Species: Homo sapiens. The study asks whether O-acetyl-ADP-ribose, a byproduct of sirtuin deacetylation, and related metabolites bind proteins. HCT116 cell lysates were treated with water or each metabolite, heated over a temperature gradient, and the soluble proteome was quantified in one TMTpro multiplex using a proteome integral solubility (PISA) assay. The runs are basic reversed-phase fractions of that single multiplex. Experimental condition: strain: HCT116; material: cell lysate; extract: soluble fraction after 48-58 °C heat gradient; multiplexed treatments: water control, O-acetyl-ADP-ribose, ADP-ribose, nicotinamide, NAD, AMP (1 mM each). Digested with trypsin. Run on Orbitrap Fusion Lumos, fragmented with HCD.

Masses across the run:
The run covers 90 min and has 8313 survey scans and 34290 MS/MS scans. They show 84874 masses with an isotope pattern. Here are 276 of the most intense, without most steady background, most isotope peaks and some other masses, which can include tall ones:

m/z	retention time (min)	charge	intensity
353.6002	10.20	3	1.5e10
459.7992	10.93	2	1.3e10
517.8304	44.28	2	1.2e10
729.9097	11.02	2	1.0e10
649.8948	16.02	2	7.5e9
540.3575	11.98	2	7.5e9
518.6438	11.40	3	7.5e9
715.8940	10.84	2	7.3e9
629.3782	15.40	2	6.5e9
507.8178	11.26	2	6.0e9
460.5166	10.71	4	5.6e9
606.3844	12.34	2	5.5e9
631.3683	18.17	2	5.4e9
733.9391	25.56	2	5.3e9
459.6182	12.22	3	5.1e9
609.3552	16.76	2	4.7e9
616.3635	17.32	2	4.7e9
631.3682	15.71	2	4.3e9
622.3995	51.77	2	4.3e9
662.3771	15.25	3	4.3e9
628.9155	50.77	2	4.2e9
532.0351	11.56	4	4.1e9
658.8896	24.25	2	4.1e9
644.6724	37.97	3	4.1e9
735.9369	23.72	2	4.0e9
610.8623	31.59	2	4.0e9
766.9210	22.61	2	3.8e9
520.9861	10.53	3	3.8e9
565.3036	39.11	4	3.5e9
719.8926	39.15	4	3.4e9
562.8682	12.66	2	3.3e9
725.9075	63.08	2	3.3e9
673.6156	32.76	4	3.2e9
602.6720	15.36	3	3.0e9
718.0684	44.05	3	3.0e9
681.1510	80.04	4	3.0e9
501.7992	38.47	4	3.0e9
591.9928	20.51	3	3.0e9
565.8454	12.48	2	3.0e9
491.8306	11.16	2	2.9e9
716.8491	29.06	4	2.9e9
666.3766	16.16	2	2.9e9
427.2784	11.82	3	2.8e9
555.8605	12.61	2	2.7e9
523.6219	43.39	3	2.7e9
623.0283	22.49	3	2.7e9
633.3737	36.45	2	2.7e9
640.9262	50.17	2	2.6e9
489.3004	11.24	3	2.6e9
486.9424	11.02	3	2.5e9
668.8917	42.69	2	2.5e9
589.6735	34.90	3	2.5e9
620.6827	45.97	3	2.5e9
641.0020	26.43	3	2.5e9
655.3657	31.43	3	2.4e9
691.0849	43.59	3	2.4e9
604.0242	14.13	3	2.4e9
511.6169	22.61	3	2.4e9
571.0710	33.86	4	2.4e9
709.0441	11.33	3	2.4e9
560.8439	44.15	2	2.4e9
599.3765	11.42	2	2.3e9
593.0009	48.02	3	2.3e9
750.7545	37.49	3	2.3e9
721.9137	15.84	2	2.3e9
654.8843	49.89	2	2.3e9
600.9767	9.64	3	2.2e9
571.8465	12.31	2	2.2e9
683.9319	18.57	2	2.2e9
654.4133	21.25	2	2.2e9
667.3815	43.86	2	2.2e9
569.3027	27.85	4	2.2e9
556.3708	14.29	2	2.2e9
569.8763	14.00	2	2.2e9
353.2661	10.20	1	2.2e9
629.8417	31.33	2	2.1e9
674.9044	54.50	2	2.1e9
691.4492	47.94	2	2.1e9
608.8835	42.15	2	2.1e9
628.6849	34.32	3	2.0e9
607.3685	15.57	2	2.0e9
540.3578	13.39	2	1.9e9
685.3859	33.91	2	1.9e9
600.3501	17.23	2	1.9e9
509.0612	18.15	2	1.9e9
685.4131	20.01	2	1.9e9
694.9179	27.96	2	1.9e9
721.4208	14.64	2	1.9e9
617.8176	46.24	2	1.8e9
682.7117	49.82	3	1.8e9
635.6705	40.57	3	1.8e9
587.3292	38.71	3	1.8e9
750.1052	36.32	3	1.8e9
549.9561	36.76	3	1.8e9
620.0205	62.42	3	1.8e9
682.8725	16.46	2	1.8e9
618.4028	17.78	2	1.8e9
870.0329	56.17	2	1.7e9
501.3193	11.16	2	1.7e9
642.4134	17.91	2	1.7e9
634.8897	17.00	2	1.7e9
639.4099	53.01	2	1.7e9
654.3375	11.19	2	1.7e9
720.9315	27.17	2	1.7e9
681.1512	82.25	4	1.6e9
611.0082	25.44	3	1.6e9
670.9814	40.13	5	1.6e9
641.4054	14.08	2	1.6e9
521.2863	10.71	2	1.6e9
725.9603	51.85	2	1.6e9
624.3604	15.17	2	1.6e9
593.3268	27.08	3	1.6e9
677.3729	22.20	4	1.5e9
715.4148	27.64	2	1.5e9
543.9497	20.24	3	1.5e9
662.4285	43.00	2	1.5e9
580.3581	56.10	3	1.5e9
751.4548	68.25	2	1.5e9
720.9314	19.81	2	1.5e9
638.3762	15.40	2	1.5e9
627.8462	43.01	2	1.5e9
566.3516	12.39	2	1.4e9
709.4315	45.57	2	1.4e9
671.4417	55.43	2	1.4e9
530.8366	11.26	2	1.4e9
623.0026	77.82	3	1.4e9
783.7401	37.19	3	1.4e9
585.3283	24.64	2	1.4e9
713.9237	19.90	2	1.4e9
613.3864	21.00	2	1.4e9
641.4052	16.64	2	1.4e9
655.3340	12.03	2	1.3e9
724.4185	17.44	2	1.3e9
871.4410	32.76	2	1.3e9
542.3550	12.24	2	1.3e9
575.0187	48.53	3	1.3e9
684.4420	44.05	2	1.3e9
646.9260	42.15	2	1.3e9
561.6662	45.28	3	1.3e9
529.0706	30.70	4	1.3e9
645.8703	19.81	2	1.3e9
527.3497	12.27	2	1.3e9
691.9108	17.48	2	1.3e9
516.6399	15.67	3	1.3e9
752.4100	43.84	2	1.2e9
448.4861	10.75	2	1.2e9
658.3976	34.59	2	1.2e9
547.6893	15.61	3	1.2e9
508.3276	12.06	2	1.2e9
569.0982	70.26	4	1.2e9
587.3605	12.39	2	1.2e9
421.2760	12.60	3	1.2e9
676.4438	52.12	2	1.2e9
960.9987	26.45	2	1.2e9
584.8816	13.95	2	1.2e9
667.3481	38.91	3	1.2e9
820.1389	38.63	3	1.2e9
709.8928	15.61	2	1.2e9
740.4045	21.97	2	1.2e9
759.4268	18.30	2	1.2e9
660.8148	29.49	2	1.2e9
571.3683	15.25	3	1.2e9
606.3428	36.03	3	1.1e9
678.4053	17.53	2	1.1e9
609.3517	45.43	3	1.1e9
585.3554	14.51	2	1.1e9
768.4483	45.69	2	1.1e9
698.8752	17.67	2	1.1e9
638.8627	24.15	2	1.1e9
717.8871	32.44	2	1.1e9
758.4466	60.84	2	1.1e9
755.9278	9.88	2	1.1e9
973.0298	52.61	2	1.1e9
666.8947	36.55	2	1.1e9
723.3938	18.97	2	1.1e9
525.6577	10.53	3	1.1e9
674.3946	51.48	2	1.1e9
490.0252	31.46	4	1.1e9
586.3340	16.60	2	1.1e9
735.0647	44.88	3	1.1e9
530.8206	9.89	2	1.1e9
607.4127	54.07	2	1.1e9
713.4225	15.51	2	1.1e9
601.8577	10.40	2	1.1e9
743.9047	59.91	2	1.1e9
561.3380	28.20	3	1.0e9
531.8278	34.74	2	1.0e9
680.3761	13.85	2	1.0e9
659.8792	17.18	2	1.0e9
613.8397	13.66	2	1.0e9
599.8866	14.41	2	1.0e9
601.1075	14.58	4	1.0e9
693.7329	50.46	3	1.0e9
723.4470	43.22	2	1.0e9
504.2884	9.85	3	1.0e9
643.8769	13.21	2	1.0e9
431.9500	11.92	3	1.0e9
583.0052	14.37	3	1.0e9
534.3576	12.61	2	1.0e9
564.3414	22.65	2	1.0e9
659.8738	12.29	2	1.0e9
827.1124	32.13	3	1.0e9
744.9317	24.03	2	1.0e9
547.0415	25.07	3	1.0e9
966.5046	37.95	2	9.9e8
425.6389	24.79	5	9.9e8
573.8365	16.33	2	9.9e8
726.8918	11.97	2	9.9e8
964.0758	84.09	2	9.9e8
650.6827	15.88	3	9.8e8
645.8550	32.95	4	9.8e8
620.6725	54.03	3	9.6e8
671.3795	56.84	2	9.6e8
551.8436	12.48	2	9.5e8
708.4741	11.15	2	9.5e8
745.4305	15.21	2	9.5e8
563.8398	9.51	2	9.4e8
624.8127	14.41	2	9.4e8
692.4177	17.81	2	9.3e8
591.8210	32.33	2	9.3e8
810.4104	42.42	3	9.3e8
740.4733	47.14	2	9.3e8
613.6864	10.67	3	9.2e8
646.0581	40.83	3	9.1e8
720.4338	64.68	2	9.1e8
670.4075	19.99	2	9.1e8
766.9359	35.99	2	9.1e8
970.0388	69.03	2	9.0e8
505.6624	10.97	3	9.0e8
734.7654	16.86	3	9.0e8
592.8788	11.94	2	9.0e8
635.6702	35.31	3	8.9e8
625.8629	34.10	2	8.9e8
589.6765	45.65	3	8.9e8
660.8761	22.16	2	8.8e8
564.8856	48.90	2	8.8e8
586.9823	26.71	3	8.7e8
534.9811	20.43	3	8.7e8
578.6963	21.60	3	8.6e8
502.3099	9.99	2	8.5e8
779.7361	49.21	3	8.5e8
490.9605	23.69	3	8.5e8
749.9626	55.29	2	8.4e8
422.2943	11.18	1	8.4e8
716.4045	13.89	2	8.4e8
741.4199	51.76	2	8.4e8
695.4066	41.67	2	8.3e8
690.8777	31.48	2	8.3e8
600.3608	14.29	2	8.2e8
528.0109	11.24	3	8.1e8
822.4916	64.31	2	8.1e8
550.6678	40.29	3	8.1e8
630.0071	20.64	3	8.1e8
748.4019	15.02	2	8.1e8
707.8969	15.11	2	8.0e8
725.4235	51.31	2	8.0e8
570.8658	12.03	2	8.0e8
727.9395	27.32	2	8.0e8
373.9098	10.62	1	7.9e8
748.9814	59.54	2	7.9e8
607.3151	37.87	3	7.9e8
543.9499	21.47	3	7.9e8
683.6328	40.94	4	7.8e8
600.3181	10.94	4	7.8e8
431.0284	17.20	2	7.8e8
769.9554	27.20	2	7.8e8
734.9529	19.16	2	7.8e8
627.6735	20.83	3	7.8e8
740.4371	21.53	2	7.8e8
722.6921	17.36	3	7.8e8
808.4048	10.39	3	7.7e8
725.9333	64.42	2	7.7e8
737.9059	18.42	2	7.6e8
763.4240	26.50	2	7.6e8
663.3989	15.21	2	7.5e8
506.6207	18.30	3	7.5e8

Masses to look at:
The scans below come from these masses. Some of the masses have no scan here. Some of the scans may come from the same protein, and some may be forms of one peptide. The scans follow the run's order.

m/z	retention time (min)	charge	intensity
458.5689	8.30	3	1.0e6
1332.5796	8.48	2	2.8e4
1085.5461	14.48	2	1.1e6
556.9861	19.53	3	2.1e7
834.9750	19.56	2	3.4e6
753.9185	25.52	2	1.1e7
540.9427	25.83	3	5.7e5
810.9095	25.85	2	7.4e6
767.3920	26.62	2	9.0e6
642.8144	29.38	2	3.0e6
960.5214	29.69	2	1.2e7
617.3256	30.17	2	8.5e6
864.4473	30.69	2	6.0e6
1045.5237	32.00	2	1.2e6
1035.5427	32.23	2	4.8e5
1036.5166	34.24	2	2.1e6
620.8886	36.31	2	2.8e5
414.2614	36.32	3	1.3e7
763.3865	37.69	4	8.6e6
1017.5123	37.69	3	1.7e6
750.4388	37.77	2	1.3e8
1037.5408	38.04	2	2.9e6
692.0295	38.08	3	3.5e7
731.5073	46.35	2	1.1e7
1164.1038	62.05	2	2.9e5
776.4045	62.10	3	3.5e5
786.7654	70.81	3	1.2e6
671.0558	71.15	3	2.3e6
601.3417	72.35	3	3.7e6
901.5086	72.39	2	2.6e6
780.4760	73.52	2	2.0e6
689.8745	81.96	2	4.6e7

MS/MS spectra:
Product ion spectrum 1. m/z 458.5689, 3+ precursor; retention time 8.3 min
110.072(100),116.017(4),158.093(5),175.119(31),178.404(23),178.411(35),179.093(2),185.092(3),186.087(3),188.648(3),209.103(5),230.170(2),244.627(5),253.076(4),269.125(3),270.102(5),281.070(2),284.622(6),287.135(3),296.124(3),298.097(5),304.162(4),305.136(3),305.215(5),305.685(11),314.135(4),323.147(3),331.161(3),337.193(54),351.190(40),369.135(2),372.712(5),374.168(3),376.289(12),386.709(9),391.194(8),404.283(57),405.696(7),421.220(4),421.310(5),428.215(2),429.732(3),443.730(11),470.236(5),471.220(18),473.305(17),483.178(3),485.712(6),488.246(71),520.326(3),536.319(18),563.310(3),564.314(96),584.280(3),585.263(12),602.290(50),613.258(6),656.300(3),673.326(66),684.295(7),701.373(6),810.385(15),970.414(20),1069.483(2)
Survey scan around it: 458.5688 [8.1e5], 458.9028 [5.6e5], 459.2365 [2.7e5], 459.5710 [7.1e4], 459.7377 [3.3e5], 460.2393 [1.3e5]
Peak labels:
| m/z | ion |
|---|---|
| 175.119 | y1 +R |
| 304.162 | y2 +E |
| 391.194 | y3 +S |
| 488.246 | y4 +P |
| 244.627 | y4 2+ |
| 602.290 | y5 +N |
| 673.326 | y6 +A |
| 810.385 | y7 +H |
| 405.696 | y7 2+ |
| 970.414 | y8 +C(cam) |
| 485.712 | y8 2+ |
| 404.283 | b1 +(tmtpro)-V |
| 564.314 | b2 +C(cam) |
| 701.373 | b3 +H |
| 351.190 | b3 2+ |
| 386.709 | b4 2+ +A |
| 443.730 | b5 2+ +N |
| 158.093 | y1-NH3 |
| 287.135 | y2-NH3 |
| 374.168 | y3-NH3 |
| 470.236 | y4-H2O |
| 471.220 | y4-NH3 |
| 584.280 | y5-H2O |
| 585.263 | y5-NH3 |
| 656.300 | y6-NH3 |
| 376.289 | a1 |
| 536.319 | a2 |
| 185.092 | internal PS |
| 186.087 | internal AN |
| 209.103 | internal HA |
| 270.102 | internal C(cam)H-CO |
| 296.124 | internal PSE-H2O |
| 298.097 | internal C(cam)H |
| 314.135 | internal PSE |
| 323.147 | internal HAN |
| 369.135 | internal C(cam)HA |
| 483.178 | internal C(cam)HAN |
| 110.072 | immonium H |
| 305.215 | tag ion |
Likeliest peptide: (tmtpro)-VC(cam)HANPSER (prob. 99%)

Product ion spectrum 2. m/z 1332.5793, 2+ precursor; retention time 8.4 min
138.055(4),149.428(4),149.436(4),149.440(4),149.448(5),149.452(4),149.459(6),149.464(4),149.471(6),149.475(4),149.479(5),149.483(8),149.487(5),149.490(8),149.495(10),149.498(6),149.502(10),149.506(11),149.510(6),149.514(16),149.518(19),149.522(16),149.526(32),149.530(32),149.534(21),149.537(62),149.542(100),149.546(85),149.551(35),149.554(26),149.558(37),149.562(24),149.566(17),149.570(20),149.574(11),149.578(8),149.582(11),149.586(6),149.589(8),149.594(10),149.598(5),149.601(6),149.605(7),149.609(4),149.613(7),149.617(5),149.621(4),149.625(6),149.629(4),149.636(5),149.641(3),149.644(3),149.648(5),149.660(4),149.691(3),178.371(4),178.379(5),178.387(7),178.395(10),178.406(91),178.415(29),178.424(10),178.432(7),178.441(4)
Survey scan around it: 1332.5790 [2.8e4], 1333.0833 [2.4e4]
Peak labels: none made
Likeliest peptide: unassigned

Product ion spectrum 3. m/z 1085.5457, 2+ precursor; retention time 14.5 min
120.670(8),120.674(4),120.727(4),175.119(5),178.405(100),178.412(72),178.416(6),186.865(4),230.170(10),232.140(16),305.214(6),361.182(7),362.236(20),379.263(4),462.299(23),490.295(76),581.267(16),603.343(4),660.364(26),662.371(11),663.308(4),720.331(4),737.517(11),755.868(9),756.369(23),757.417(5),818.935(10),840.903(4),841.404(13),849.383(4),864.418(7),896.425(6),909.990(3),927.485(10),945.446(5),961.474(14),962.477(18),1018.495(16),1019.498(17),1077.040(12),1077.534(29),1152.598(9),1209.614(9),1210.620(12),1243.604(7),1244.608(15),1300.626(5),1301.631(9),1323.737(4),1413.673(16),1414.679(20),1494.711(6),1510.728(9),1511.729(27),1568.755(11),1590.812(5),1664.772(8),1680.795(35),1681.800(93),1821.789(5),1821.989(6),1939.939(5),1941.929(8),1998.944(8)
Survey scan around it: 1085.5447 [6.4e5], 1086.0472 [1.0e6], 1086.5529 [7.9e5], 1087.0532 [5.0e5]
Peak labels:
| m/z | ion |
|---|---|
| 175.119 | y1 +R |
| 232.140 | y2 +G |
| 361.182 | y3 +E |
| 581.267 | y5 +GY |
| 864.418 | y8 +P(ox)GI |
| 961.474 | y9 +P |
| 1018.495 | y10 +G |
| 1243.604 | y12 +PQ |
| 1300.626 | y13 +G |
| 1413.673 | y14 +P(ox) |
| 1510.728 | y15 +P |
| 755.868 | y15 2+ |
| 1680.795 | y17 +P(ox)G |
| 840.903 | y17 2+ |
| 362.236 | b1 +(tmtpro)-G |
| 490.295 | b2 +Q |
| 603.343 | b3 +P(ox) |
| 660.364 | b4 +G |
| 757.417 | b5 +P |
| 927.485 | b7 +P(ox)G |
| 1152.598 | b9 +PQ |
| 1209.614 | b10 +G |
| 896.425 | y18-NH3 2+ |
| 462.299 | a2 |
| 1077.040 | p-NH3 2+ |
| 305.214 | tag ion |
| 1019.498 | y10 isotope |
| 1077.534 | p-NH3 2+ isotope |
| 1210.620 | b10 isotope |
| 1414.679 | y14 isotope |
Likeliest peptide: (tmtpro)-GQP(ox)GPP(ox)GPQGPP(ox)GIGYEGR (prob. 75%)

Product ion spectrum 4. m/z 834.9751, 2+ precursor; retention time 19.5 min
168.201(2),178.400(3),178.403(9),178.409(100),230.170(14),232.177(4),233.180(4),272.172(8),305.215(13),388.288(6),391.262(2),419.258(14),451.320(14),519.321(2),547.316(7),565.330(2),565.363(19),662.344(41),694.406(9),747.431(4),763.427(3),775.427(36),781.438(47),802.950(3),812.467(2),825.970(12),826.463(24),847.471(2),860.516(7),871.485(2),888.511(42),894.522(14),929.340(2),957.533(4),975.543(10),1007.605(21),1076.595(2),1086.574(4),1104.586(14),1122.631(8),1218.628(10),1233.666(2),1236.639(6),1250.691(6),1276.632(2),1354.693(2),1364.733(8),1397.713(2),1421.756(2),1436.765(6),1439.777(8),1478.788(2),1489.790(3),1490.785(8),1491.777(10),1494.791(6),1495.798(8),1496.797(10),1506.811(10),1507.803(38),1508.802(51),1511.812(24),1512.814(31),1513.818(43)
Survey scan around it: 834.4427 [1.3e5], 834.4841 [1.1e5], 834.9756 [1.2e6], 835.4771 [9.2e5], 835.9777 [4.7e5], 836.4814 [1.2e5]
Peak labels:
| m/z | ion |
|---|---|
| 451.320 | y1 +K(tmtpro) |
| 565.363 | y2 +N |
| 694.406 | y3 +E |
| 781.438 | y4 +S |
| 894.522 | y5 +I |
| 1007.605 | y6 +L |
| 1122.631 | y7 +D |
| 1250.691 | y8 +Q |
| 419.258 | b1 +(tmtpro)-N |
| 547.316 | b2 +Q |
| 662.344 | b3 +D |
| 775.427 | b4 +L |
| 888.511 | b5 +I |
| 975.543 | b6 +S |
| 1104.586 | b7 +E |
| 1218.628 | b8 +N |
| 763.427 | y4-H2O |
| 1233.666 | y8-NH3 |
| 871.485 | b5-NH3 |
| 957.533 | b6-H2O |
| 1086.574 | b7-H2O |
| 391.262 | a1 |
| 519.321 | a2 |
| 747.431 | a4 |
| 860.516 | a5 |
| 1076.595 | a7 |
| 825.970 | p-H2O 2+ |
| 826.463 | p-NH3 2+ |
| 305.215 | tag ion |
Likeliest peptide: (tmtpro)-NQDLISENK(tmtpro) (prob. 99%)

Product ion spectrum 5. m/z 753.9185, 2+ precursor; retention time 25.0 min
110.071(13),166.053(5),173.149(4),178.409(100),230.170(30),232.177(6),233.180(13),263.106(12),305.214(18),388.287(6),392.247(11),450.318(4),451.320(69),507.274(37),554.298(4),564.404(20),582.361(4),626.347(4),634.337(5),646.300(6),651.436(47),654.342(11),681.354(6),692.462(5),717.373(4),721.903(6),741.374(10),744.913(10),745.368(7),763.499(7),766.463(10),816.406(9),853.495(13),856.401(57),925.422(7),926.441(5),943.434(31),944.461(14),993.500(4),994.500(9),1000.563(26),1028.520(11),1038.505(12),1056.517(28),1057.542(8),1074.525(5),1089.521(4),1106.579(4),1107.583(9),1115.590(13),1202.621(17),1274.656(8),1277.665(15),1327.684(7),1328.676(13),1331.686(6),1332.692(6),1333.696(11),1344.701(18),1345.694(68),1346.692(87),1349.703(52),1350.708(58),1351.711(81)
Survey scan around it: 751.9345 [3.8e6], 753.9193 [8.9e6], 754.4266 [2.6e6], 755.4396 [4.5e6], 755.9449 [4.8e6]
Peak labels:
| m/z | ion |
|---|---|
| 451.320 | y1 +K(tmtpro) |
| 564.404 | y2 +I |
| 651.436 | y3 +S |
| 766.463 | y4 +D |
| 853.495 | y5 +S |
| 1000.563 | y6 +F |
| 1115.590 | y7 +D |
| 392.247 | b1 +(tmtpro)-S |
| 507.274 | b2 +D |
| 654.342 | b3 +F |
| 741.374 | b4 +S |
| 856.401 | b5 +D |
| 943.434 | b6 +S |
| 1056.517 | b7 +I |
| 925.422 | b6-H2O |
| 1038.505 | b7-H2O |
| 626.347 | a3 |
| 1028.520 | a7 |
| 744.913 | p-H2O 2+ |
| 305.214 | tag ion |
Likeliest peptide: (tmtpro)-SDFSDSIK(tmtpro) (prob. 99%)

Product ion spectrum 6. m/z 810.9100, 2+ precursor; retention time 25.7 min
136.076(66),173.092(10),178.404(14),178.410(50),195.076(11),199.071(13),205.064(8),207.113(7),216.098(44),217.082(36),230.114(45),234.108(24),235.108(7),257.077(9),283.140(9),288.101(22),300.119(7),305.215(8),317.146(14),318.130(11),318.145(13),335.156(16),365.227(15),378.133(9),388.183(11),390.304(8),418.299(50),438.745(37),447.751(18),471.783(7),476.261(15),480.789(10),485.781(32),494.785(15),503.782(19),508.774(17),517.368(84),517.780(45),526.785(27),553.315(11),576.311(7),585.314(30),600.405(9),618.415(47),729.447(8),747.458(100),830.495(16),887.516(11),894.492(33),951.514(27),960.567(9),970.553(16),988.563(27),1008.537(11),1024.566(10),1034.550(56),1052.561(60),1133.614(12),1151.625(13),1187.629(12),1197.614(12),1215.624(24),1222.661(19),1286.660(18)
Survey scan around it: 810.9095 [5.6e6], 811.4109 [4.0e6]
Peak labels:
| m/z | ion |
|---|---|
| 234.108 | y2 +QS |
| 335.156 | y3 +T |
| 418.299 | b1 +(tmtpro)-L |
| 517.368 | b2 +V |
| 618.415 | b3 +T |
| 747.458 | b4 +E |
| 894.492 | b5 +M(ox) |
| 951.514 | b6 +G |
| 1052.561 | b7 +T |
| 1215.624 | b8 +Y |
| 1286.660 | b9 +A |
| 216.098 | y2-H2O |
| 217.082 | y2-NH3 |
| 317.146 | y3-H2O |
| 318.130 | y3-NH3 |
| 388.183 | y4-H2O |
| 600.405 | b3-H2O |
| 729.447 | b4-H2O |
| 830.495 | b5-CH4SO |
| 887.516 | b6-CH4SO |
| 988.563 | b7-CH4SO |
| 1034.550 | b7-H2O |
| 1151.625 | b8-CH4SO |
| 1197.614 | b8-H2O |
| 1222.661 | b9-CH4SO |
| 390.304 | a1 |
| 1024.566 | a7 |
| 1187.629 | a8 |
| 173.092 | internal AT |
| 205.064 | internal M(ox)G |
| 207.113 | internal YA-CO |
| 230.114 | internal TQ |
| 235.108 | internal YA |
| 378.133 | internal TEM(ox) |
| 136.076 | immonium Y |
| 305.215 | tag ion |
Likeliest peptide: (tmtpro)-LVTEM(ox)GTYATQS (prob. 99%)

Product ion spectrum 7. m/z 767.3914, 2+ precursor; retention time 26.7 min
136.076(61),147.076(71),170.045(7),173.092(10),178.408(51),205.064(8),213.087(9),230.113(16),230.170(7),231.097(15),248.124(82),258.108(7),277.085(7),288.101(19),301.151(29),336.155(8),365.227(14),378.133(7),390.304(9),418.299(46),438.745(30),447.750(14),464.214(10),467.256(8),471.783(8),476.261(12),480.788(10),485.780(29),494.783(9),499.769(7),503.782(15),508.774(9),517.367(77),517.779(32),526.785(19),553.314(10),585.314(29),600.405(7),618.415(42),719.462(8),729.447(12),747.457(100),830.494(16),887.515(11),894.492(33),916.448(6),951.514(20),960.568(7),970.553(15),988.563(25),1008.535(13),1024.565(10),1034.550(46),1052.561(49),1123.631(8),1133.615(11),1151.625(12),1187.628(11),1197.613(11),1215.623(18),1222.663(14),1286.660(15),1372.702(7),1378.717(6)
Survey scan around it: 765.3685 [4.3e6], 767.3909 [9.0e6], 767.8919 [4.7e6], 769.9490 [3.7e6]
Against scan 6, the neutral mass is about 87.04 Da lighter. Recurring here: scan 6's b2, b3, b4, b5, b6, b7, b8 and b9. Moved by the same mass: scan 6's y2 to 147.076 (y1 here), y3 to 248.124 (y2 here).
Peak labels:
| m/z | ion |
|---|---|
| 147.076 | y1 +Q |
| 248.124 | y2 +T |
| 418.299 | b1 +(tmtpro)-L |
| 517.367 | b2 +V |
| 618.415 | b3 +T |
| 747.457 | b4 +E |
| 894.492 | b5 +M(ox) |
| 951.514 | b6 +G |
| 1052.561 | b7 +T |
| 1215.623 | b8 +Y |
| 1286.660 | b9 +A |
| 230.113 | y2-H2O |
| 231.097 | y2-NH3 |
| 301.151 | y3-H2O |
| 464.214 | y4-H2O |
| 600.405 | b3-H2O |
| 729.447 | b4-H2O |
| 830.494 | b5-CH4SO |
| 887.515 | b6-CH4SO |
| 988.563 | b7-CH4SO |
| 1034.550 | b7-H2O |
| 1151.625 | b8-CH4SO |
| 1197.613 | b8-H2O |
| 1222.663 | b9-CH4SO |
| 390.304 | a1 |
| 719.462 | a4 |
| 1024.565 | a7 |
| 1187.628 | a8 |
| 173.092 | internal AT |
| 205.064 | internal M(ox)G |
| 277.085 | internal EM(ox) |
| 336.155 | internal TYA |
| 378.133 | internal TEM(ox) |
| 136.076 | immonium Y |
Likeliest peptide: (tmtpro)-LVTEM(ox)GTYATQ (prob. 99%)

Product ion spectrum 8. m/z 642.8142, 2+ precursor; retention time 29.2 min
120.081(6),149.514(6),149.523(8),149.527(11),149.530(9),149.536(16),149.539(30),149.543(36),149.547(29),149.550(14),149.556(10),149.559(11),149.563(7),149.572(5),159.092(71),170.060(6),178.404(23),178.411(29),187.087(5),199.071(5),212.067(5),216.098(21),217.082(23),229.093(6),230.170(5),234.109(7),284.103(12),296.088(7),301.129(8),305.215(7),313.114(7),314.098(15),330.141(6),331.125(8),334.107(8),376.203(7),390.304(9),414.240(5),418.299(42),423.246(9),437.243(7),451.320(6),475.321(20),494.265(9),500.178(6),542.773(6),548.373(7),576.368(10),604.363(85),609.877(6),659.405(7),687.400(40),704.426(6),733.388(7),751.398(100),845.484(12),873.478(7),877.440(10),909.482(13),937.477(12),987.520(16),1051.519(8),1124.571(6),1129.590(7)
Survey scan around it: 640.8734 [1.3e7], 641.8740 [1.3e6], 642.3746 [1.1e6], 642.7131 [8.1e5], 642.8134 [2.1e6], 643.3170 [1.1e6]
Peak labels:
| m/z | ion |
|---|---|
| 234.109 | y2 +NT |
| 418.299 | b1 +(tmtpro)-L |
| 475.321 | b2 +G |
| 604.363 | b3 +E |
| 751.398 | b4 +M(ox) |
| 937.477 | b5 +W |
| 1051.519 | b6 +N |
| 216.098 | y2-H2O |
| 217.082 | y2-NH3 |
| 330.141 | y3-H2O |
| 331.125 | y3-NH3 |
| 687.400 | b4-CH4SO |
| 733.388 | b4-H2O |
| 873.478 | b5-CH4SO |
| 987.520 | b6-CH4SO |
| 390.304 | a1 |
| 576.368 | a3 |
| 909.482 | a5 |
| 229.093 | internal NN |
| 301.129 | internal WN |
| 334.107 | internal GEM(ox) |
| 159.092 | immonium W |
| 305.215 | tag ion |
Likeliest peptide: (tmtpro)-LGEM(ox)WNNT (prob. 99%)

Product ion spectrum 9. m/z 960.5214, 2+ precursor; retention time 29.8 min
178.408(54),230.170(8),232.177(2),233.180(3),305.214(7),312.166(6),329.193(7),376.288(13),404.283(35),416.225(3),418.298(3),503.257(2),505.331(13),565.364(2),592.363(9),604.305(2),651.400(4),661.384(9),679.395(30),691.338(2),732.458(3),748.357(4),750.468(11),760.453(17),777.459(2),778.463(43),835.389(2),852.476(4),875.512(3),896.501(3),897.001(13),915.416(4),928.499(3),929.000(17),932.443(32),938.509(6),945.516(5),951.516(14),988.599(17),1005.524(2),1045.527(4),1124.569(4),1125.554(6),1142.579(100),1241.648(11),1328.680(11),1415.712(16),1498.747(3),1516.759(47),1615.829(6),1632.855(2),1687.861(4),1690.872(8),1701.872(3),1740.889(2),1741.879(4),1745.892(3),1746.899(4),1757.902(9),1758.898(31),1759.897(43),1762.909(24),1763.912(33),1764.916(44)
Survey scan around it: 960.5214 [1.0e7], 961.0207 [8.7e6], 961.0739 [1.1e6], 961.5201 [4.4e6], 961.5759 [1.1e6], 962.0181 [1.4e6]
Peak labels:
| m/z | ion |
|---|---|
| 329.193 | y3 +PGR |
| 416.225 | y4 +S |
| 503.257 | y5 +S |
| 604.305 | y6 +T |
| 691.338 | y7 +S |
| 748.357 | y8 +G |
| 835.389 | y9 +S |
| 932.443 | y10 +P |
| 1045.527 | y11 +L |
| 1142.579 | y12 +P |
| 1241.648 | y13 +V |
| 1328.680 | y14 +S |
| 1415.712 | y15 +S |
| 1516.759 | y16 +T |
| 404.283 | b1 +(tmtpro)-V |
| 505.331 | b2 +T |
| 592.363 | b3 +S |
| 679.395 | b4 +S |
| 778.463 | b5 +V |
| 875.512 | b6 +P |
| 988.599 | b7 +L |
| 312.166 | y3-NH3 |
| 915.416 | y10-NH3 |
| 1124.569 | y12-H2O |
| 1125.554 | y12-NH3 |
| 1498.747 | y16-H2O |
| 661.384 | b4-H2O |
| 760.453 | b5-H2O |
| 376.288 | a1 |
| 651.400 | a4 |
| 750.468 | a5 |
| 951.516 | p-H2O 2+ |
| 305.214 | tag ion |
Likeliest peptide: (tmtpro)-VTSSVPLPSGSTSSPGR (prob. 99%)

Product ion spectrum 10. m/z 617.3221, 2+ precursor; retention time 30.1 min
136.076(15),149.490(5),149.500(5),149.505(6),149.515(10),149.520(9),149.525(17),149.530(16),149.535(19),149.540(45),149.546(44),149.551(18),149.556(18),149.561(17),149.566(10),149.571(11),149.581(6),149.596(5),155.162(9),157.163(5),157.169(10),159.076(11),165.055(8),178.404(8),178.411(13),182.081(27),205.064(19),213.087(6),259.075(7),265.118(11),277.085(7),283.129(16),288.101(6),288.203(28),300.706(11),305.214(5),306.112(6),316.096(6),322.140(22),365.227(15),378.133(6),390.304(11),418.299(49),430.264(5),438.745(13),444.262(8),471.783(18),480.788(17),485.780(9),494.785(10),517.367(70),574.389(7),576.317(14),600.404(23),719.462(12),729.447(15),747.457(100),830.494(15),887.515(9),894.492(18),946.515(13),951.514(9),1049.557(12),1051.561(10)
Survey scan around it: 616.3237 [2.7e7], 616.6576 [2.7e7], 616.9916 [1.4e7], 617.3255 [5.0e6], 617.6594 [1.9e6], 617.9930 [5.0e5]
Against scan 7, this peptide measures about 300.14 Da lighter. Recurring here: that scan's b1, b2, b4, b5 and b6.
Peak labels:
| m/z | ion |
|---|---|
| 182.081 | y1 +Y |
| 283.129 | y2 +T |
| 418.299 | b1 +(tmtpro)-L |
| 517.367 | b2 +V |
| 747.457 | b4 +TE |
| 894.492 | b5 +M(ox) |
| 951.514 | b6 +G |
| 265.118 | y2-H2O |
| 322.140 | y3-H2O |
| 600.404 | b3-H2O |
| 729.447 | b4-H2O |
| 830.494 | b5-CH4SO |
| 887.515 | b6-CH4SO |
| 390.304 | a1 |
| 719.462 | a4 |
| 288.101 | internal M(ox)GT-H2O |
| 306.112 | internal M(ox)GT |
| 378.133 | internal TEM(ox) |
| 136.076 | immonium Y |
| 305.214 | tag ion |
Likeliest peptide: (tmtpro)-LVTEM(ox)GTY (prob. 99%)

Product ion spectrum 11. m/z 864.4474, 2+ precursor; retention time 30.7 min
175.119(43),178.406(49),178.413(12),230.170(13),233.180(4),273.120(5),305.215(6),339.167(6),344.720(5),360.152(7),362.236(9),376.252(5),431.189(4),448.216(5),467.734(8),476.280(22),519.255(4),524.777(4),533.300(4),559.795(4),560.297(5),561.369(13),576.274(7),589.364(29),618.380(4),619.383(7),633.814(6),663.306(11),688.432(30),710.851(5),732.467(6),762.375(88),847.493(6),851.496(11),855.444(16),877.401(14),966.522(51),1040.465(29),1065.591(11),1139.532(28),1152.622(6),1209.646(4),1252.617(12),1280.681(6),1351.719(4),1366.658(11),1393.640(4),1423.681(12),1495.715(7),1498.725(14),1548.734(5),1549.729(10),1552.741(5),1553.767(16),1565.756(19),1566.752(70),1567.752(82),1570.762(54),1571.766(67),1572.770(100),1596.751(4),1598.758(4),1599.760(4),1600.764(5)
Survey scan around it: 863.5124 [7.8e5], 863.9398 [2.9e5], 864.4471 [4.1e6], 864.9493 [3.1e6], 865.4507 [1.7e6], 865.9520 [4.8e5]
Peak labels:
| m/z | ion |
|---|---|
| 175.119 | y1 +R |
| 448.216 | y4 +ASD |
| 519.255 | y5 +A |
| 576.274 | y6 +G |
| 663.306 | y7 +S |
| 762.375 | y8 +V |
| 877.401 | y9 +D |
| 1040.465 | y10 +Y |
| 1139.532 | y11 +V |
| 1252.617 | y12 +I |
| 1366.658 | y13 +N |
| 362.236 | b1 +(tmtpro)-G |
| 476.280 | b2 +N |
| 589.364 | b3 +I |
| 688.432 | b4 +V |
| 851.496 | b5 +Y |
| 966.522 | b6 +D |
| 1065.591 | b7 +V |
| 1152.622 | b8 +S |
| 1209.646 | b9 +G |
| 1280.681 | b10 +A |
| 1351.719 | b11 +A |
| 1553.767 | b13 +SD |
| 273.120 | y2-NH3 |
| 360.152 | y3-NH3 |
| 431.189 | y4-NH3 |
| 561.369 | a3 |
| 855.444 | p-H2O 2+ |
| 305.215 | tag ion |
Likeliest peptide: (tmtpro)-GNIVYDVSGAASDR (prob. 99%)

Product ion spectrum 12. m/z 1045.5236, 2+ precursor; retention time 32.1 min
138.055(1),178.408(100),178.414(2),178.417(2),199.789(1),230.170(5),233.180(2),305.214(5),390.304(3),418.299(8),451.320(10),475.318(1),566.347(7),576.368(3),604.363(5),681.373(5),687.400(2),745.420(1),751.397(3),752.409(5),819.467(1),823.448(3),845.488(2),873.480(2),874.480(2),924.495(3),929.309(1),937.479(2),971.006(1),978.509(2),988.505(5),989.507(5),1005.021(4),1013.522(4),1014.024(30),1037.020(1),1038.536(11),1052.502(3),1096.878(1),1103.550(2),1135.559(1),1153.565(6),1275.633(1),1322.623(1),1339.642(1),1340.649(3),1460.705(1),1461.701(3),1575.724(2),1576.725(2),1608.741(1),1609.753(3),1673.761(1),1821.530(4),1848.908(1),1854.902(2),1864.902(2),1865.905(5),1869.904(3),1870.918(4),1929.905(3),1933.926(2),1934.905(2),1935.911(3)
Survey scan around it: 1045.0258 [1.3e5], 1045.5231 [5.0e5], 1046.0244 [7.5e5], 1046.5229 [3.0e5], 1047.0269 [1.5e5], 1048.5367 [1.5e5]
Against scan 8, the neutral mass is about 805.42 Da heavier. The peaks in common include scan 8's b1, b2, b3, b4 and b5.
Peak labels:
| m/z | ion |
|---|---|
| 451.320 | y1 +K(tmtpro) |
| 566.347 | y2 +D |
| 681.373 | y3 +D |
| 752.409 | y4 +A |
| 823.448 | y5 +A |
| 924.495 | y6 +T |
| 1038.536 | y7 +N |
| 1153.565 | y8 +N(deam) |
| 1339.642 | y9 +W |
| 418.299 | b1 +(tmtpro)-L |
| 475.318 | b2 +G |
| 604.363 | b3 +E |
| 751.397 | b4 +M(ox) |
| 937.479 | b5 +W |
| 1052.502 | b6 +N(deam) |
| 1135.559 | y8-H2O |
| 1322.623 | y9-NH3 |
| 1608.741 | y12-CH4SO |
| 687.400 | b4-CH4SO |
| 873.480 | b5-CH4SO |
| 988.505 | b6-CH4SO |
| 1460.705 | b11-CH4SO |
| 1575.724 | b12-CH4SO |
| 390.304 | a1 |
| 576.368 | a3 |
| 1013.522 | p-CH4SO 2+ |
| 305.214 | tag ion |
| 874.480 | b5-CH4SO isotope |
| 989.507 | b6-CH4SO isotope |
| 1576.725 | b12-CH4SO isotope |
Likeliest peptide: (tmtpro)-LGEM(ox)WN(deam)NTAADDK(tmtpro) (prob. 99%)

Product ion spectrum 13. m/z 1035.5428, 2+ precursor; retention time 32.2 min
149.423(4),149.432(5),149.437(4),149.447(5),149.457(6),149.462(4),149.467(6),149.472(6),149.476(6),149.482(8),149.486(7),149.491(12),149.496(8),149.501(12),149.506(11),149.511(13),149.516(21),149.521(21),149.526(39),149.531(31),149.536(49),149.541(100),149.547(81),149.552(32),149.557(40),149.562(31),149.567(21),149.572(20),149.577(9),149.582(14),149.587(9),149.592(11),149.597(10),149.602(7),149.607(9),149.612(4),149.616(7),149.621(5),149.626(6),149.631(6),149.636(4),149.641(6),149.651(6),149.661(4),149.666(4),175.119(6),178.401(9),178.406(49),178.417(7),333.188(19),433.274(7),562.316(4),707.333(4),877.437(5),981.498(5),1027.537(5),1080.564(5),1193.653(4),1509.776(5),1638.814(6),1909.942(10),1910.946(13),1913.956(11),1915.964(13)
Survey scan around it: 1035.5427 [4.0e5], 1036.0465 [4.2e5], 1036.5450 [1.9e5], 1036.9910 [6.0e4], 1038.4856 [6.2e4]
Peak labels:
| m/z | ion |
|---|---|
| 175.119 | y1 +R |
| 333.188 | y3 +GT |
| 707.333 | y7 |
| 877.437 | y9 +AV |
| 433.274 | b1 +(tmtpro)-Q |
| 562.316 | b2 +E |
| 981.498 | b5 +QQY |
| 1080.564 | b6 +V |
| 1193.653 | b7 +L |
Likeliest peptide: (tmtpro)-QEQQYVLAVTASDGTR (prob. 90%)

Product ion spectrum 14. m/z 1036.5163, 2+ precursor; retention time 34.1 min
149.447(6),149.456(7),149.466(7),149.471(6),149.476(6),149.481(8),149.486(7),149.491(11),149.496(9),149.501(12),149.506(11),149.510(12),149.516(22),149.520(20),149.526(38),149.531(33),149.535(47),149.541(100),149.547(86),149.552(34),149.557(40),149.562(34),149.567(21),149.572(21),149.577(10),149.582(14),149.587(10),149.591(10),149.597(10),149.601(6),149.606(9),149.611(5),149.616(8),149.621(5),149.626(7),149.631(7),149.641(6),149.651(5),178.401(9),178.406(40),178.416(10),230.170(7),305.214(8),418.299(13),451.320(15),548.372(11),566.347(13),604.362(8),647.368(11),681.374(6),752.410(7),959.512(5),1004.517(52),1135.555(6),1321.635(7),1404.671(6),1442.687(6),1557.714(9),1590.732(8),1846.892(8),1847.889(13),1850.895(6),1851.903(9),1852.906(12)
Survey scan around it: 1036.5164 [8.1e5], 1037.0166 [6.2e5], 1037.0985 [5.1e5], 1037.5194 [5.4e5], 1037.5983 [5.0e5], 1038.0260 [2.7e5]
Peak labels:
| m/z | ion |
|---|---|
| 451.320 | y1 +K(tmtpro) |
| 566.347 | y2 +D |
| 681.374 | y3 +D |
| 752.410 | y4 +A |
| 1135.555 | y8 |
| 1321.635 | y9 +W |
| 418.299 | b1 +(tmtpro)-L |
| 604.362 | b3 +GE |
| 1404.671 | y10-CH4SO |
| 1590.732 | y12-CH4SO |
| 1442.687 | b11-CH4SO |
| 1557.714 | b12-CH4SO |
| 1004.517 | p-CH4SO 2+ |
| 305.214 | tag ion |
Likeliest peptide: (tmtpro)-LGEM(ox)WNN(-nh3)TAADDK(tmtpro) (prob. 20%); (tmtpro)-LGEM(ox)WN(-nh3)NTAADDK(tmtpro) (prob. 20%)
Positional isomers that this scan does not fully resolve.

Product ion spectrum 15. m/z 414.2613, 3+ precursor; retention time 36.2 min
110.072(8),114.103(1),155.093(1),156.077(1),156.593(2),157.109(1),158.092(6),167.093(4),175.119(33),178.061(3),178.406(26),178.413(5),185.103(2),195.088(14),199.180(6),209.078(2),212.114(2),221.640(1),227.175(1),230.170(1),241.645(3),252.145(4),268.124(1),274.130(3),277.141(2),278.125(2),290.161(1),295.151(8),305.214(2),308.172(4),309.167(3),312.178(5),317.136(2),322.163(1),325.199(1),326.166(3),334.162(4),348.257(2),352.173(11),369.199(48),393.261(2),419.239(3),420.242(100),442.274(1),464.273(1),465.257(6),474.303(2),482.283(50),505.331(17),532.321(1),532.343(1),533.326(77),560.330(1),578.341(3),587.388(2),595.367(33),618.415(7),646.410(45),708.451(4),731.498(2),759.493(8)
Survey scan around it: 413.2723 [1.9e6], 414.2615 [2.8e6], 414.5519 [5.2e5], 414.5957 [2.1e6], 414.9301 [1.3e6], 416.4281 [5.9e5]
Peak labels:
| m/z | ion |
|---|---|
| 175.119 | y1 +R |
| 312.178 | y2 +H |
| 156.593 | y2 2+ |
| 369.199 | y3 +G |
| 185.103 | y3 2+ |
| 482.283 | y4 +I |
| 241.645 | y4 2+ |
| 595.367 | y5 +L |
| 708.451 | y6 +L |
| 420.242 | b1 +(tmtpro)-D |
| 533.326 | b2 +I |
| 646.410 | b3 +L |
| 759.493 | b4 +L |
| 157.109 | y1-H2O |
| 158.092 | y1-NH3 |
| 295.151 | y2-NH3 |
| 352.173 | y3-NH3 |
| 464.273 | y4-H2O |
| 465.257 | y4-NH3 |
| 578.341 | y5-NH3 |
| 505.331 | a2 |
| 618.415 | a3 |
| 731.498 | a4 |
| 167.093 | internal GH-CO |
| 195.088 | internal GH |
| 199.180 | internal IL-CO |
| 227.175 | internal IL |
| 308.172 | internal IGH |
| 110.072 | immonium H |
| 305.214 | tag ion |
Likeliest peptide: (tmtpro)-DILLIGHR (prob. 99%)

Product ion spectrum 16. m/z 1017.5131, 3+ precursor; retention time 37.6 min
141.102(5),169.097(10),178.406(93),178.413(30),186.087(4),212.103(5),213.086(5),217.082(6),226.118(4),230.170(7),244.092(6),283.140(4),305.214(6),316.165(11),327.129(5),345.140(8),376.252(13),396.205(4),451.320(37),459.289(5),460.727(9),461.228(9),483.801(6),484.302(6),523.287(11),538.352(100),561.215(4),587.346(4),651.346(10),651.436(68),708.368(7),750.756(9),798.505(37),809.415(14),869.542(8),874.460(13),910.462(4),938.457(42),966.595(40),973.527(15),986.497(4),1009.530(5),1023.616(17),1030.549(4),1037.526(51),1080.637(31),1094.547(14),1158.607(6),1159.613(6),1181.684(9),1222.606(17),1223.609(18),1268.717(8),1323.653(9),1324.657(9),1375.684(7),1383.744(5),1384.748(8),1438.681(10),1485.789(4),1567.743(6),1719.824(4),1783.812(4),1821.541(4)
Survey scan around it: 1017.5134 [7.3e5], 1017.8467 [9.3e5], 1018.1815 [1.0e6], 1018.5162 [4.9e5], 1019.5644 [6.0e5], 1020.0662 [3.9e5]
Peak labels:
| m/z | ion |
|---|---|
| 451.320 | y1 +K(tmtpro) |
| 538.352 | y2 +S |
| 651.436 | y3 +L |
| 798.505 | y4 +F |
| 869.542 | y5 +A |
| 966.595 | y6 +P |
| 483.801 | y6 2+ |
| 1023.616 | y7 +G |
| 1080.637 | y8 +G |
| 1181.684 | y9 +T |
| 1268.717 | y10 +S |
| 1383.744 | y11 +D |
| 376.252 | b1 +(tmtpro)-A |
| 523.287 | b2 +M(ox) |
| 651.346 | b3 +Q |
| 708.368 | b4 +G |
| 809.415 | b5 +T |
| 938.457 | b6 +E |
| 1037.526 | b7 +V |
| 1094.547 | b8 +G |
| 1222.606 | b9 +Q |
| 1323.653 | b10 +T |
| 1438.681 | b11 +D |
| 459.289 | b2-CH4SO |
| 587.346 | b3-CH4SO |
| 874.460 | b6-CH4SO |
| 973.527 | b7-CH4SO |
| 1030.549 | b8-CH4SO |
| 1158.607 | b9-CH4SO |
| 910.462 | a6 |
| 1009.530 | a7 |
| 141.102 | internal PA-CO |
| 169.097 | internal PA |
| 186.087 | internal QG |
| 212.103 | internal GGP |
| 217.082 | internal TD |
| 226.118 | internal GPA |
| 244.092 | internal DQ |
| 283.140 | internal GGPA |
| 316.165 | internal PAF |
| 327.129 | internal QTD-H2O |
| 345.140 | internal QTD |
| 305.214 | tag ion |
| 484.302 | y6 2+ isotope |
| 1159.613 | b9-CH4SO isotope |
| 1223.609 | b9 isotope |
| 1324.657 | b10 isotope |
| 1384.748 | y11 isotope |
Likeliest peptide: (tmtpro)-AM(ox)QGTEVGQTDQTDSTGGPAFLSK(tmtpro) (prob. 99%)

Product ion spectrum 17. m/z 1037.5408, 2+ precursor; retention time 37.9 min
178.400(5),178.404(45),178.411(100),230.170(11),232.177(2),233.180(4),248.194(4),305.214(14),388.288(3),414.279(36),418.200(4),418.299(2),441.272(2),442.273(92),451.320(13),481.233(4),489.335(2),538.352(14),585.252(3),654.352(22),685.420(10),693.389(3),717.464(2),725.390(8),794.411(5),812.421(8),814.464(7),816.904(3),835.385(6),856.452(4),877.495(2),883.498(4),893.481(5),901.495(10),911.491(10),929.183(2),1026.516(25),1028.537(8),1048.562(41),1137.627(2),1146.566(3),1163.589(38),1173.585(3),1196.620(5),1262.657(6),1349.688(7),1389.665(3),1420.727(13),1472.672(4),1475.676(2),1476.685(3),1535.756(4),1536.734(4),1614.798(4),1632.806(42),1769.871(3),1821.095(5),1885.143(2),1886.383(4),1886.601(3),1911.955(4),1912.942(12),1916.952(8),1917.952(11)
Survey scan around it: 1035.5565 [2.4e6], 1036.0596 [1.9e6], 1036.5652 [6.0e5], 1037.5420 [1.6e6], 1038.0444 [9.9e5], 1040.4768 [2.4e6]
Peak labels:
| m/z | ion |
|---|---|
| 451.320 | y1 +K(tmtpro) |
| 538.352 | y2 +S |
| 685.420 | y3 +F |
| 814.464 | y4 +E |
| 901.495 | y5 +S |
| 1048.562 | y6 +F |
| 1163.589 | y7 +N(deam) |
| 1262.657 | y8 +V |
| 1349.688 | y9 +S |
| 1420.727 | y10 +A |
| 1535.756 | y11 +D |
| 1632.806 | y12 +P |
| 816.904 | y12 2+ |
| 442.273 | b1 +(tmtpro)-H |
| 654.352 | b3 +PD |
| 725.390 | b4 +A |
| 812.421 | b5 +S |
| 911.491 | b6 +V |
| 1026.516 | b7 +N(deam) |
| 1173.585 | b8 +F |
| 1389.665 | b10 +SE |
| 1536.734 | b11 +F |
| 1146.566 | y7-NH3 |
| 1614.798 | y12-H2O |
| 794.411 | b5-H2O |
| 893.481 | b6-H2O |
| 414.279 | a1 |
| 883.498 | a6 |
| 1028.537 | p-H2O 2+ |
| 585.252 | internal PDASVN(deam) |
| 305.214 | tag ion |
Likeliest peptide: (tmtpro)-HPDASVN(deam)FSEFSK(tmtpro) (prob. 99%)

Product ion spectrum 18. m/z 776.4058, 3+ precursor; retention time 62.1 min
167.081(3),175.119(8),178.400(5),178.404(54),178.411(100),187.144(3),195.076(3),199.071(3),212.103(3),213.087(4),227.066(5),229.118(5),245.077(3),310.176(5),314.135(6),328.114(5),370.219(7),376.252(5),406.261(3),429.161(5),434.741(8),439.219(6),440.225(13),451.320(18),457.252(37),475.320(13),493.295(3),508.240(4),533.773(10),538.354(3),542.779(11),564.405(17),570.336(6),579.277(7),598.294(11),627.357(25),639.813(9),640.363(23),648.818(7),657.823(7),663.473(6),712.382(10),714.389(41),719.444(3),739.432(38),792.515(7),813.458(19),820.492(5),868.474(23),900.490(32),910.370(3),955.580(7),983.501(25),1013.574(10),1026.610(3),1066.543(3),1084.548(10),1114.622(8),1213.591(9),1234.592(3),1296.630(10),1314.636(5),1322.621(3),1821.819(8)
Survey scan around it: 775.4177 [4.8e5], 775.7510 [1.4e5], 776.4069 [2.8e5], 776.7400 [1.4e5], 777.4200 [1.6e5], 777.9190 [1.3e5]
Peak labels:
| m/z | ion |
|---|---|
| 175.119 | y1 +R |
| 457.252 | y4 +PNA |
| 570.336 | y5 +I |
| 627.357 | y6 +G |
| 714.389 | y7 +S |
| 813.458 | y8 +V |
| 900.490 | y9 +S |
| 1013.574 | y10 +L |
| 1114.622 | y11 +T |
| 406.261 | b1 +(tmtpro)-T |
| 493.295 | b2 +S |
| 640.363 | b3 +F |
| 739.432 | b4 +V |
| 868.474 | b5 +E |
| 983.501 | b6 +D |
| 1084.548 | b7 +T |
| 1213.591 | b8 +E |
| 1314.636 | b9 +T |
| 440.225 | y4-NH3 |
| 1066.543 | b7-H2O |
| 1296.630 | b9-H2O |
| 212.103 | internal PN |
| 227.066 | internal ED-H2O |
| 229.118 | internal VE |
| 245.077 | internal ED |
Likeliest peptide: (tmtpro)-TSFVEDTETLSVSGIPNAR (prob. 99%)

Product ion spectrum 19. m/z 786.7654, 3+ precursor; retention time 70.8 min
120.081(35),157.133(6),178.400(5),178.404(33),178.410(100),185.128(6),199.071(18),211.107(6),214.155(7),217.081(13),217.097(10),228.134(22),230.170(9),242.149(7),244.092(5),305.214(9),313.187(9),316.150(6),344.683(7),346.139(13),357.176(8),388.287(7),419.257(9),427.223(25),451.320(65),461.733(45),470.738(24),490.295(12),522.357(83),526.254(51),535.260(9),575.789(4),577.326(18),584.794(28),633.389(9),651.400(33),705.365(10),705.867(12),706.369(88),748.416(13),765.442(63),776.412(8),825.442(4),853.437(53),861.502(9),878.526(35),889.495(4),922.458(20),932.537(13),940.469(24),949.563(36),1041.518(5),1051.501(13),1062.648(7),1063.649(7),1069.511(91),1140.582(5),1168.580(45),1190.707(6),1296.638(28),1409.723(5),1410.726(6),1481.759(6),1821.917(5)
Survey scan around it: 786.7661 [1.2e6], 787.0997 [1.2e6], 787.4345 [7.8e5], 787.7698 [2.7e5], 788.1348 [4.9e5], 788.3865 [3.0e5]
Peak labels:
| m/z | ion |
|---|---|
| 451.320 | y1 +K(tmtpro) |
| 522.357 | y2 +A |
| 651.400 | y3 +E |
| 765.442 | y4 +N |
| 878.526 | y5 +L |
| 949.563 | y6 +A |
| 1062.648 | y7 +I |
| 1190.707 | y8 +Q |
| 419.257 | b1 +(tmtpro)-N |
| 490.295 | b2 +A |
| 577.326 | b3 +S |
| 706.369 | b4 +E |
| 853.437 | b5 +F |
| 940.469 | b6 +S |
| 1069.511 | b7 +E |
| 1168.580 | b8 +V |
| 1296.638 | b9 +Q |
| 1409.723 | b10 +I |
| 633.389 | y3-H2O |
| 748.416 | y4-NH3 |
| 861.502 | y5-NH3 |
| 932.537 | y6-NH3 |
| 922.458 | b6-H2O |
| 1051.501 | b7-H2O |
| 825.442 | a5 |
| 1041.518 | a7 |
| 1140.582 | a8 |
| 157.133 | internal IA-CO |
| 185.128 | internal IA |
| 199.071 | internal SE-H2O |
| 214.155 | internal QI-CO |
| 217.081 | internal SE |
| 228.134 | internal VQ |
| 242.149 | internal QI |
| 244.092 | internal NE |
| 313.187 | internal QIA |
| 316.150 | internal SEV |
| 357.176 | internal EVQ |
| 120.081 | immonium F |
| 305.214 | tag ion |
| 1063.649 | y7 isotope |
| 1410.726 | b10 isotope |
Likeliest peptide: (tmtpro)-NASEFSEVQIALNEAK(tmtpro) (prob. 99%)

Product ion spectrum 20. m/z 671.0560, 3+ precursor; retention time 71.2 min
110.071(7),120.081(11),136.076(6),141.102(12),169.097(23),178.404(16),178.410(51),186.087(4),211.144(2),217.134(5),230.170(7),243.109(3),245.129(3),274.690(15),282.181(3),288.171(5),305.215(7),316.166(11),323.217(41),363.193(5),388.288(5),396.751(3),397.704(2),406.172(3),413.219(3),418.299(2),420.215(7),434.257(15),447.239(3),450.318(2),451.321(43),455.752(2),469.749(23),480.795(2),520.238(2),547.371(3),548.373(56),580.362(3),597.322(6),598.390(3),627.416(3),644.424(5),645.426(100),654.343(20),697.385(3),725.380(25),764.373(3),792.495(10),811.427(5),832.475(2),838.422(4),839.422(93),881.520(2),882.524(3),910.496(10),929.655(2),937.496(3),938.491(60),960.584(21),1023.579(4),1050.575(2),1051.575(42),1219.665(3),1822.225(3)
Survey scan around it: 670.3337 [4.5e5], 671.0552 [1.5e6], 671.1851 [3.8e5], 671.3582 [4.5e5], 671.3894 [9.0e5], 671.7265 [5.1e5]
Peak labels:
| m/z | ion |
|---|---|
| 451.321 | y1 +K(tmtpro) |
| 548.373 | y2 +P |
| 274.690 | y2 2+ |
| 645.426 | y3 +P |
| 323.217 | y3 2+ |
| 792.495 | y4 +F |
| 396.751 | y4 2+ |
| 960.584 | y6 +PA |
| 480.795 | y6 2+ |
| 434.257 | b1 +(tmtpro)-E |
| 597.322 | b2 +Y |
| 654.343 | b3 +G |
| 725.380 | b4 +A |
| 839.422 | b5 +N |
| 938.491 | b6 +V |
| 1051.575 | b7 +L |
| 1219.665 | b9 +PA |
| 627.416 | y3-H2O |
| 697.385 | a4 |
| 811.427 | a5 |
| 910.496 | a6 |
| 1023.579 | a7 |
| 141.102 | internal PA-CO |
| 169.097 | internal PA |
| 186.087 | internal AN |
| 211.144 | internal LP |
| 217.134 | internal FP-CO |
| 243.109 | internal GAN |
| 245.129 | internal FP |
| 282.181 | internal LPA |
| 316.166 | internal PAF |
| 406.172 | internal YGAN |
| 413.219 | internal PAFP |
| 120.081 | immonium F |
| 136.076 | immonium Y |
| 305.215 | tag ion |
Likeliest peptide: (tmtpro)-EYGANVLPAFPPK(tmtpro) (prob. 99%)

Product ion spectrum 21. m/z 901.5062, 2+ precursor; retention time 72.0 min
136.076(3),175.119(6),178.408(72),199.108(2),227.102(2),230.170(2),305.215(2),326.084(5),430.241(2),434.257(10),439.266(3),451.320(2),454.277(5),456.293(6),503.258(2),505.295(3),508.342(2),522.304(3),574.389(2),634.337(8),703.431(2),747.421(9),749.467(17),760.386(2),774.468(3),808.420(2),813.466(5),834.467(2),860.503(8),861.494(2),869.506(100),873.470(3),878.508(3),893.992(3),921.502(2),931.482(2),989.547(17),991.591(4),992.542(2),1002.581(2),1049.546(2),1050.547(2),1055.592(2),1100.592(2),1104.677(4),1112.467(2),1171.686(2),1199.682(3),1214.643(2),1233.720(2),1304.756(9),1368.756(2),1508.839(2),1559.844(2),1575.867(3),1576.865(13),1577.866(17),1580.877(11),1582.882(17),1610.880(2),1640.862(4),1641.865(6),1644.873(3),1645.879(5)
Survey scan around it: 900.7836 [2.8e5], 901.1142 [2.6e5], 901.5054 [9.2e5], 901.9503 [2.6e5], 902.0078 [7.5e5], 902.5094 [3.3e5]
Peak labels:
| m/z | ion |
|---|---|
| 175.119 | y1 +R |
| 456.293 | y4 +PAI |
| 813.466 | y7 +PLM(ox) |
| 1055.592 | y9 +LE |
| 1368.756 | y12 +AEL |
| 434.257 | b1 +(tmtpro)-E |
| 505.295 | b2 +A |
| 634.337 | b3 +E |
| 747.421 | b4 +L |
| 860.503 | b5 +L |
| 989.547 | b6 +E |
| 1199.682 | b8 +PL |
| 439.266 | y4-NH3 |
| 749.467 | y7-CH4SO |
| 878.508 | y8-CH4SO |
| 991.591 | y9-CH4SO |
| 1104.677 | y10-CH4SO |
| 1233.720 | y11-CH4SO |
| 1304.756 | y12-CH4SO |
| 1171.686 | a8 |
| 869.506 | p-CH4SO 2+ |
| 305.215 | tag ion |
Likeliest peptide: (tmtpro)-EAELLEPLM(ox)PAIR (prob. 99%)

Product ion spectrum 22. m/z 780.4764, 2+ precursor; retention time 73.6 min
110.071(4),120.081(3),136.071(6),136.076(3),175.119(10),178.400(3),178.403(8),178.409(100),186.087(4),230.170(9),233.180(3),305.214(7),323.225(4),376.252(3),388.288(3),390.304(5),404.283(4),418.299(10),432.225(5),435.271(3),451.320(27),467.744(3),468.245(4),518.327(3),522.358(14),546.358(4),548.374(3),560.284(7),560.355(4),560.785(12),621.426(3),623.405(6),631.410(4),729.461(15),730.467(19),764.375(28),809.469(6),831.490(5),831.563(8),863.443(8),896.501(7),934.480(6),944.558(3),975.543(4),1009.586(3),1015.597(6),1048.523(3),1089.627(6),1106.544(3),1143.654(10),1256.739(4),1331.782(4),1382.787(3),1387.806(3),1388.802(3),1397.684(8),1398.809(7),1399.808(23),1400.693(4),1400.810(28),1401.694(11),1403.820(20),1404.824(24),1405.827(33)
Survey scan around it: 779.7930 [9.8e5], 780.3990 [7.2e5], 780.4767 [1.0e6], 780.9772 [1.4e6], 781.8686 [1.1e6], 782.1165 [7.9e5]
Peak labels:
| m/z | ion |
|---|---|
| 175.119 | y1 +R |
| 729.461 | y7 |
| 418.299 | b1 +(tmtpro)-L |
| 546.358 | b2 +Q |
| 831.490 | b5 +AVD |
| 975.543 | b7 +SG |
| 390.304 | a1 |
| 305.214 | tag ion |
Likeliest peptide: (tmtpro)-LQAVDSGLIALR (prob. 90%)

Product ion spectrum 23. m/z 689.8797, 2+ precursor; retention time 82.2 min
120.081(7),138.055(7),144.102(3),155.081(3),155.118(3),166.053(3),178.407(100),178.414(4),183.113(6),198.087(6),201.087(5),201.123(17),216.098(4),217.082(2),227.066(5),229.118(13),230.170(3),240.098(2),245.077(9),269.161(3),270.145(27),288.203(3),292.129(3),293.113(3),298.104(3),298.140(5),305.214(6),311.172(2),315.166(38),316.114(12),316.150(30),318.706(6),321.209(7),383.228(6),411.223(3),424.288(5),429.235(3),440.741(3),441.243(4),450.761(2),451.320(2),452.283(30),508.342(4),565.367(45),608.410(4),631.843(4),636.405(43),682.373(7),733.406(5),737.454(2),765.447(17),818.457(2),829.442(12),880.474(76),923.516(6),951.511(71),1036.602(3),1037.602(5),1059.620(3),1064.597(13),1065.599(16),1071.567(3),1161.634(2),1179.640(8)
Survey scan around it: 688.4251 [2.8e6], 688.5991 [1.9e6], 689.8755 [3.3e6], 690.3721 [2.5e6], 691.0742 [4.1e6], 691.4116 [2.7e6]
Peak labels:
| m/z | ion |
|---|---|
| 201.123 | y2 +T(-h2o)V |
| 315.166 | y3 +N |
| 452.283 | b1 +(tmtpro)-F |
| 565.367 | b2 +L |
| 636.405 | b3 +A |
| 765.447 | b4 +E |
| 880.474 | b5 +D |
| 951.511 | b6 +A |
| 1064.597 | b7 +L |
| 183.113 | y2-H2O |
| 298.140 | y3-NH3 |
| 411.223 | y4-NH3 |
| 424.288 | a1 |
| 608.410 | a3 |
| 737.454 | a4 |
| 923.516 | a6 |
| 1036.602 | a7 |
| 198.087 | internal NT(-h2o) |
| 201.087 | internal AE |
| 217.082 | internal ED-CO |
| 227.066 | internal ED-H2O |
| 245.077 | internal ED |
| 298.104 | internal AED-H2O |
| 311.172 | internal LNT(-h2o) |
| 316.114 | internal AED |
| 120.081 | immonium F |
| 305.214 | tag ion |
| 1065.599 | b7 isotope |
Likeliest peptide: (tmtpro)-FLAEDALNT(-h2o)V (prob. 90%)

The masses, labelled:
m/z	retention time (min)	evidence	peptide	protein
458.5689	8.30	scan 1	(tmtpro)-VC(cam)HANPSER	COPB1
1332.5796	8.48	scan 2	unlabelled	-
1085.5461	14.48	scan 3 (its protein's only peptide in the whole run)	(tmtpro)-GQP(ox)GPP(ox)GPQGPP(ox)GIGYEGR (uncertain)	COL18A1, if the peptide is right (rests on one peptide)
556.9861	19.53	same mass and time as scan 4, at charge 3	(tmtpro)-NQDLISENK(tmtpro)	MIA3
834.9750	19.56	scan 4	(tmtpro)-NQDLISENK(tmtpro)	MIA3
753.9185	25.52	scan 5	(tmtpro)-SDFSDSIK(tmtpro)	MIA3
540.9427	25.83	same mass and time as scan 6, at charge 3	(tmtpro)-LVTEM(ox)GTYATQS	COPB1
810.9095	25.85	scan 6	(tmtpro)-LVTEM(ox)GTYATQS	COPB1
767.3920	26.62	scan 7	(tmtpro)-LVTEM(ox)GTYATQ	COPB1
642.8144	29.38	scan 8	(tmtpro)-LGEM(ox)WNNT	HMGB1 (or a close relative)
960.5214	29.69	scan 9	(tmtpro)-VTSSVPLPSGSTSSPGR	SNX17
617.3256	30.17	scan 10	(tmtpro)-LVTEM(ox)GTY	COPB1
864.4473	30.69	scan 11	(tmtpro)-GNIVYDVSGAASDR	COPB1
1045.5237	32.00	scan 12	(tmtpro)-LGEM(ox)WN(deam)NTAADDK(tmtpro)	HMGB1 (or a close relative)
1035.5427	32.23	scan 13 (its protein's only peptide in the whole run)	(tmtpro)-QEQQYVLAVTASDGTR	CELSR1 (rests on one peptide)
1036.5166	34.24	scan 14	(tmtpro)-LGEM(ox)WNN(-nh3)TAADDK(tmtpro) (only a guess)	HMGB1 (or a close relative), if the peptide is right
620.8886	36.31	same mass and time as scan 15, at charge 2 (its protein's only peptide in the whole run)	(tmtpro)-DILLIGHR	PITPNC1 (rests on one peptide)
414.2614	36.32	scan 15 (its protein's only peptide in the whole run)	(tmtpro)-DILLIGHR	PITPNC1 (rests on one peptide)
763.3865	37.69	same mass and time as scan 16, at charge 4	(tmtpro)-AM(ox)QGTEVGQTDQTDSTGGPAFLSK(tmtpro)	MIA3
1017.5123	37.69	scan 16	(tmtpro)-AM(ox)QGTEVGQTDQTDSTGGPAFLSK(tmtpro)	MIA3
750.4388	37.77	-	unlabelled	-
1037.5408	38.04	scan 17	(tmtpro)-HPDASVN(deam)FSEFSK(tmtpro)	HMGB1
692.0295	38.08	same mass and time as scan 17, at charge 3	(tmtpro)-HPDASVN(deam)FSEFSK(tmtpro)	HMGB1
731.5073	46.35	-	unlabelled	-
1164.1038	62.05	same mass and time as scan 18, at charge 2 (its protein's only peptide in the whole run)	(tmtpro)-TSFVEDTETLSVSGIPNAR	CEP95 (rests on one peptide)
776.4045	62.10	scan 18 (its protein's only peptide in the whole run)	(tmtpro)-TSFVEDTETLSVSGIPNAR	CEP95 (rests on one peptide)
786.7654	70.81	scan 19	(tmtpro)-NASEFSEVQIALNEAK(tmtpro)	MIA3
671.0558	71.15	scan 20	(tmtpro)-EYGANVLPAFPPK(tmtpro)	SNX17
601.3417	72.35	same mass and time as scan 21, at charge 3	(tmtpro)-EAELLEPLM(ox)PAIR	COPB1
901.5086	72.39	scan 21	(tmtpro)-EAELLEPLM(ox)PAIR	COPB1
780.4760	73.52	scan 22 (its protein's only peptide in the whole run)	(tmtpro)-LQAVDSGLIALR	SMC5 (rests on one peptide)
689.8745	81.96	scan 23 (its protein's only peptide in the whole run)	(tmtpro)-FLAEDALNT(-h2o)V	DDR1 (rests on one peptide)

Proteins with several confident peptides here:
- Scans 1, 6, 7, 10, 11 and 21: 6 peptides of Coatomer subunit beta (COPB1, P53618). These scans cover residues 129-141, 234-242, 514-525 and 801-814 of its 953 residues.
- Scans 4, 5, 16 and 19: 4 peptides of Transport and Golgi organization protein 1 homolog (MIA3, Q5JRA6). These scans cover residues 696-719, 828-835, 1300-1308 and 1321-1336 of its 1907 residues.
- Scans 8, 12 and 17: 3 peptides of High mobility group protein B1 (HMGB1, P09429). These scans cover residues 31-43 and 129-141 of its 215 residues. 2 of the peptides could also come from a close relative. Scan 14 may belong here too.
- Scans 9 and 20: 2 peptides of Sorting nexin-17 (SNX17, Q15036). These scans cover residues 50-62 and 323-339 of its 470 residues.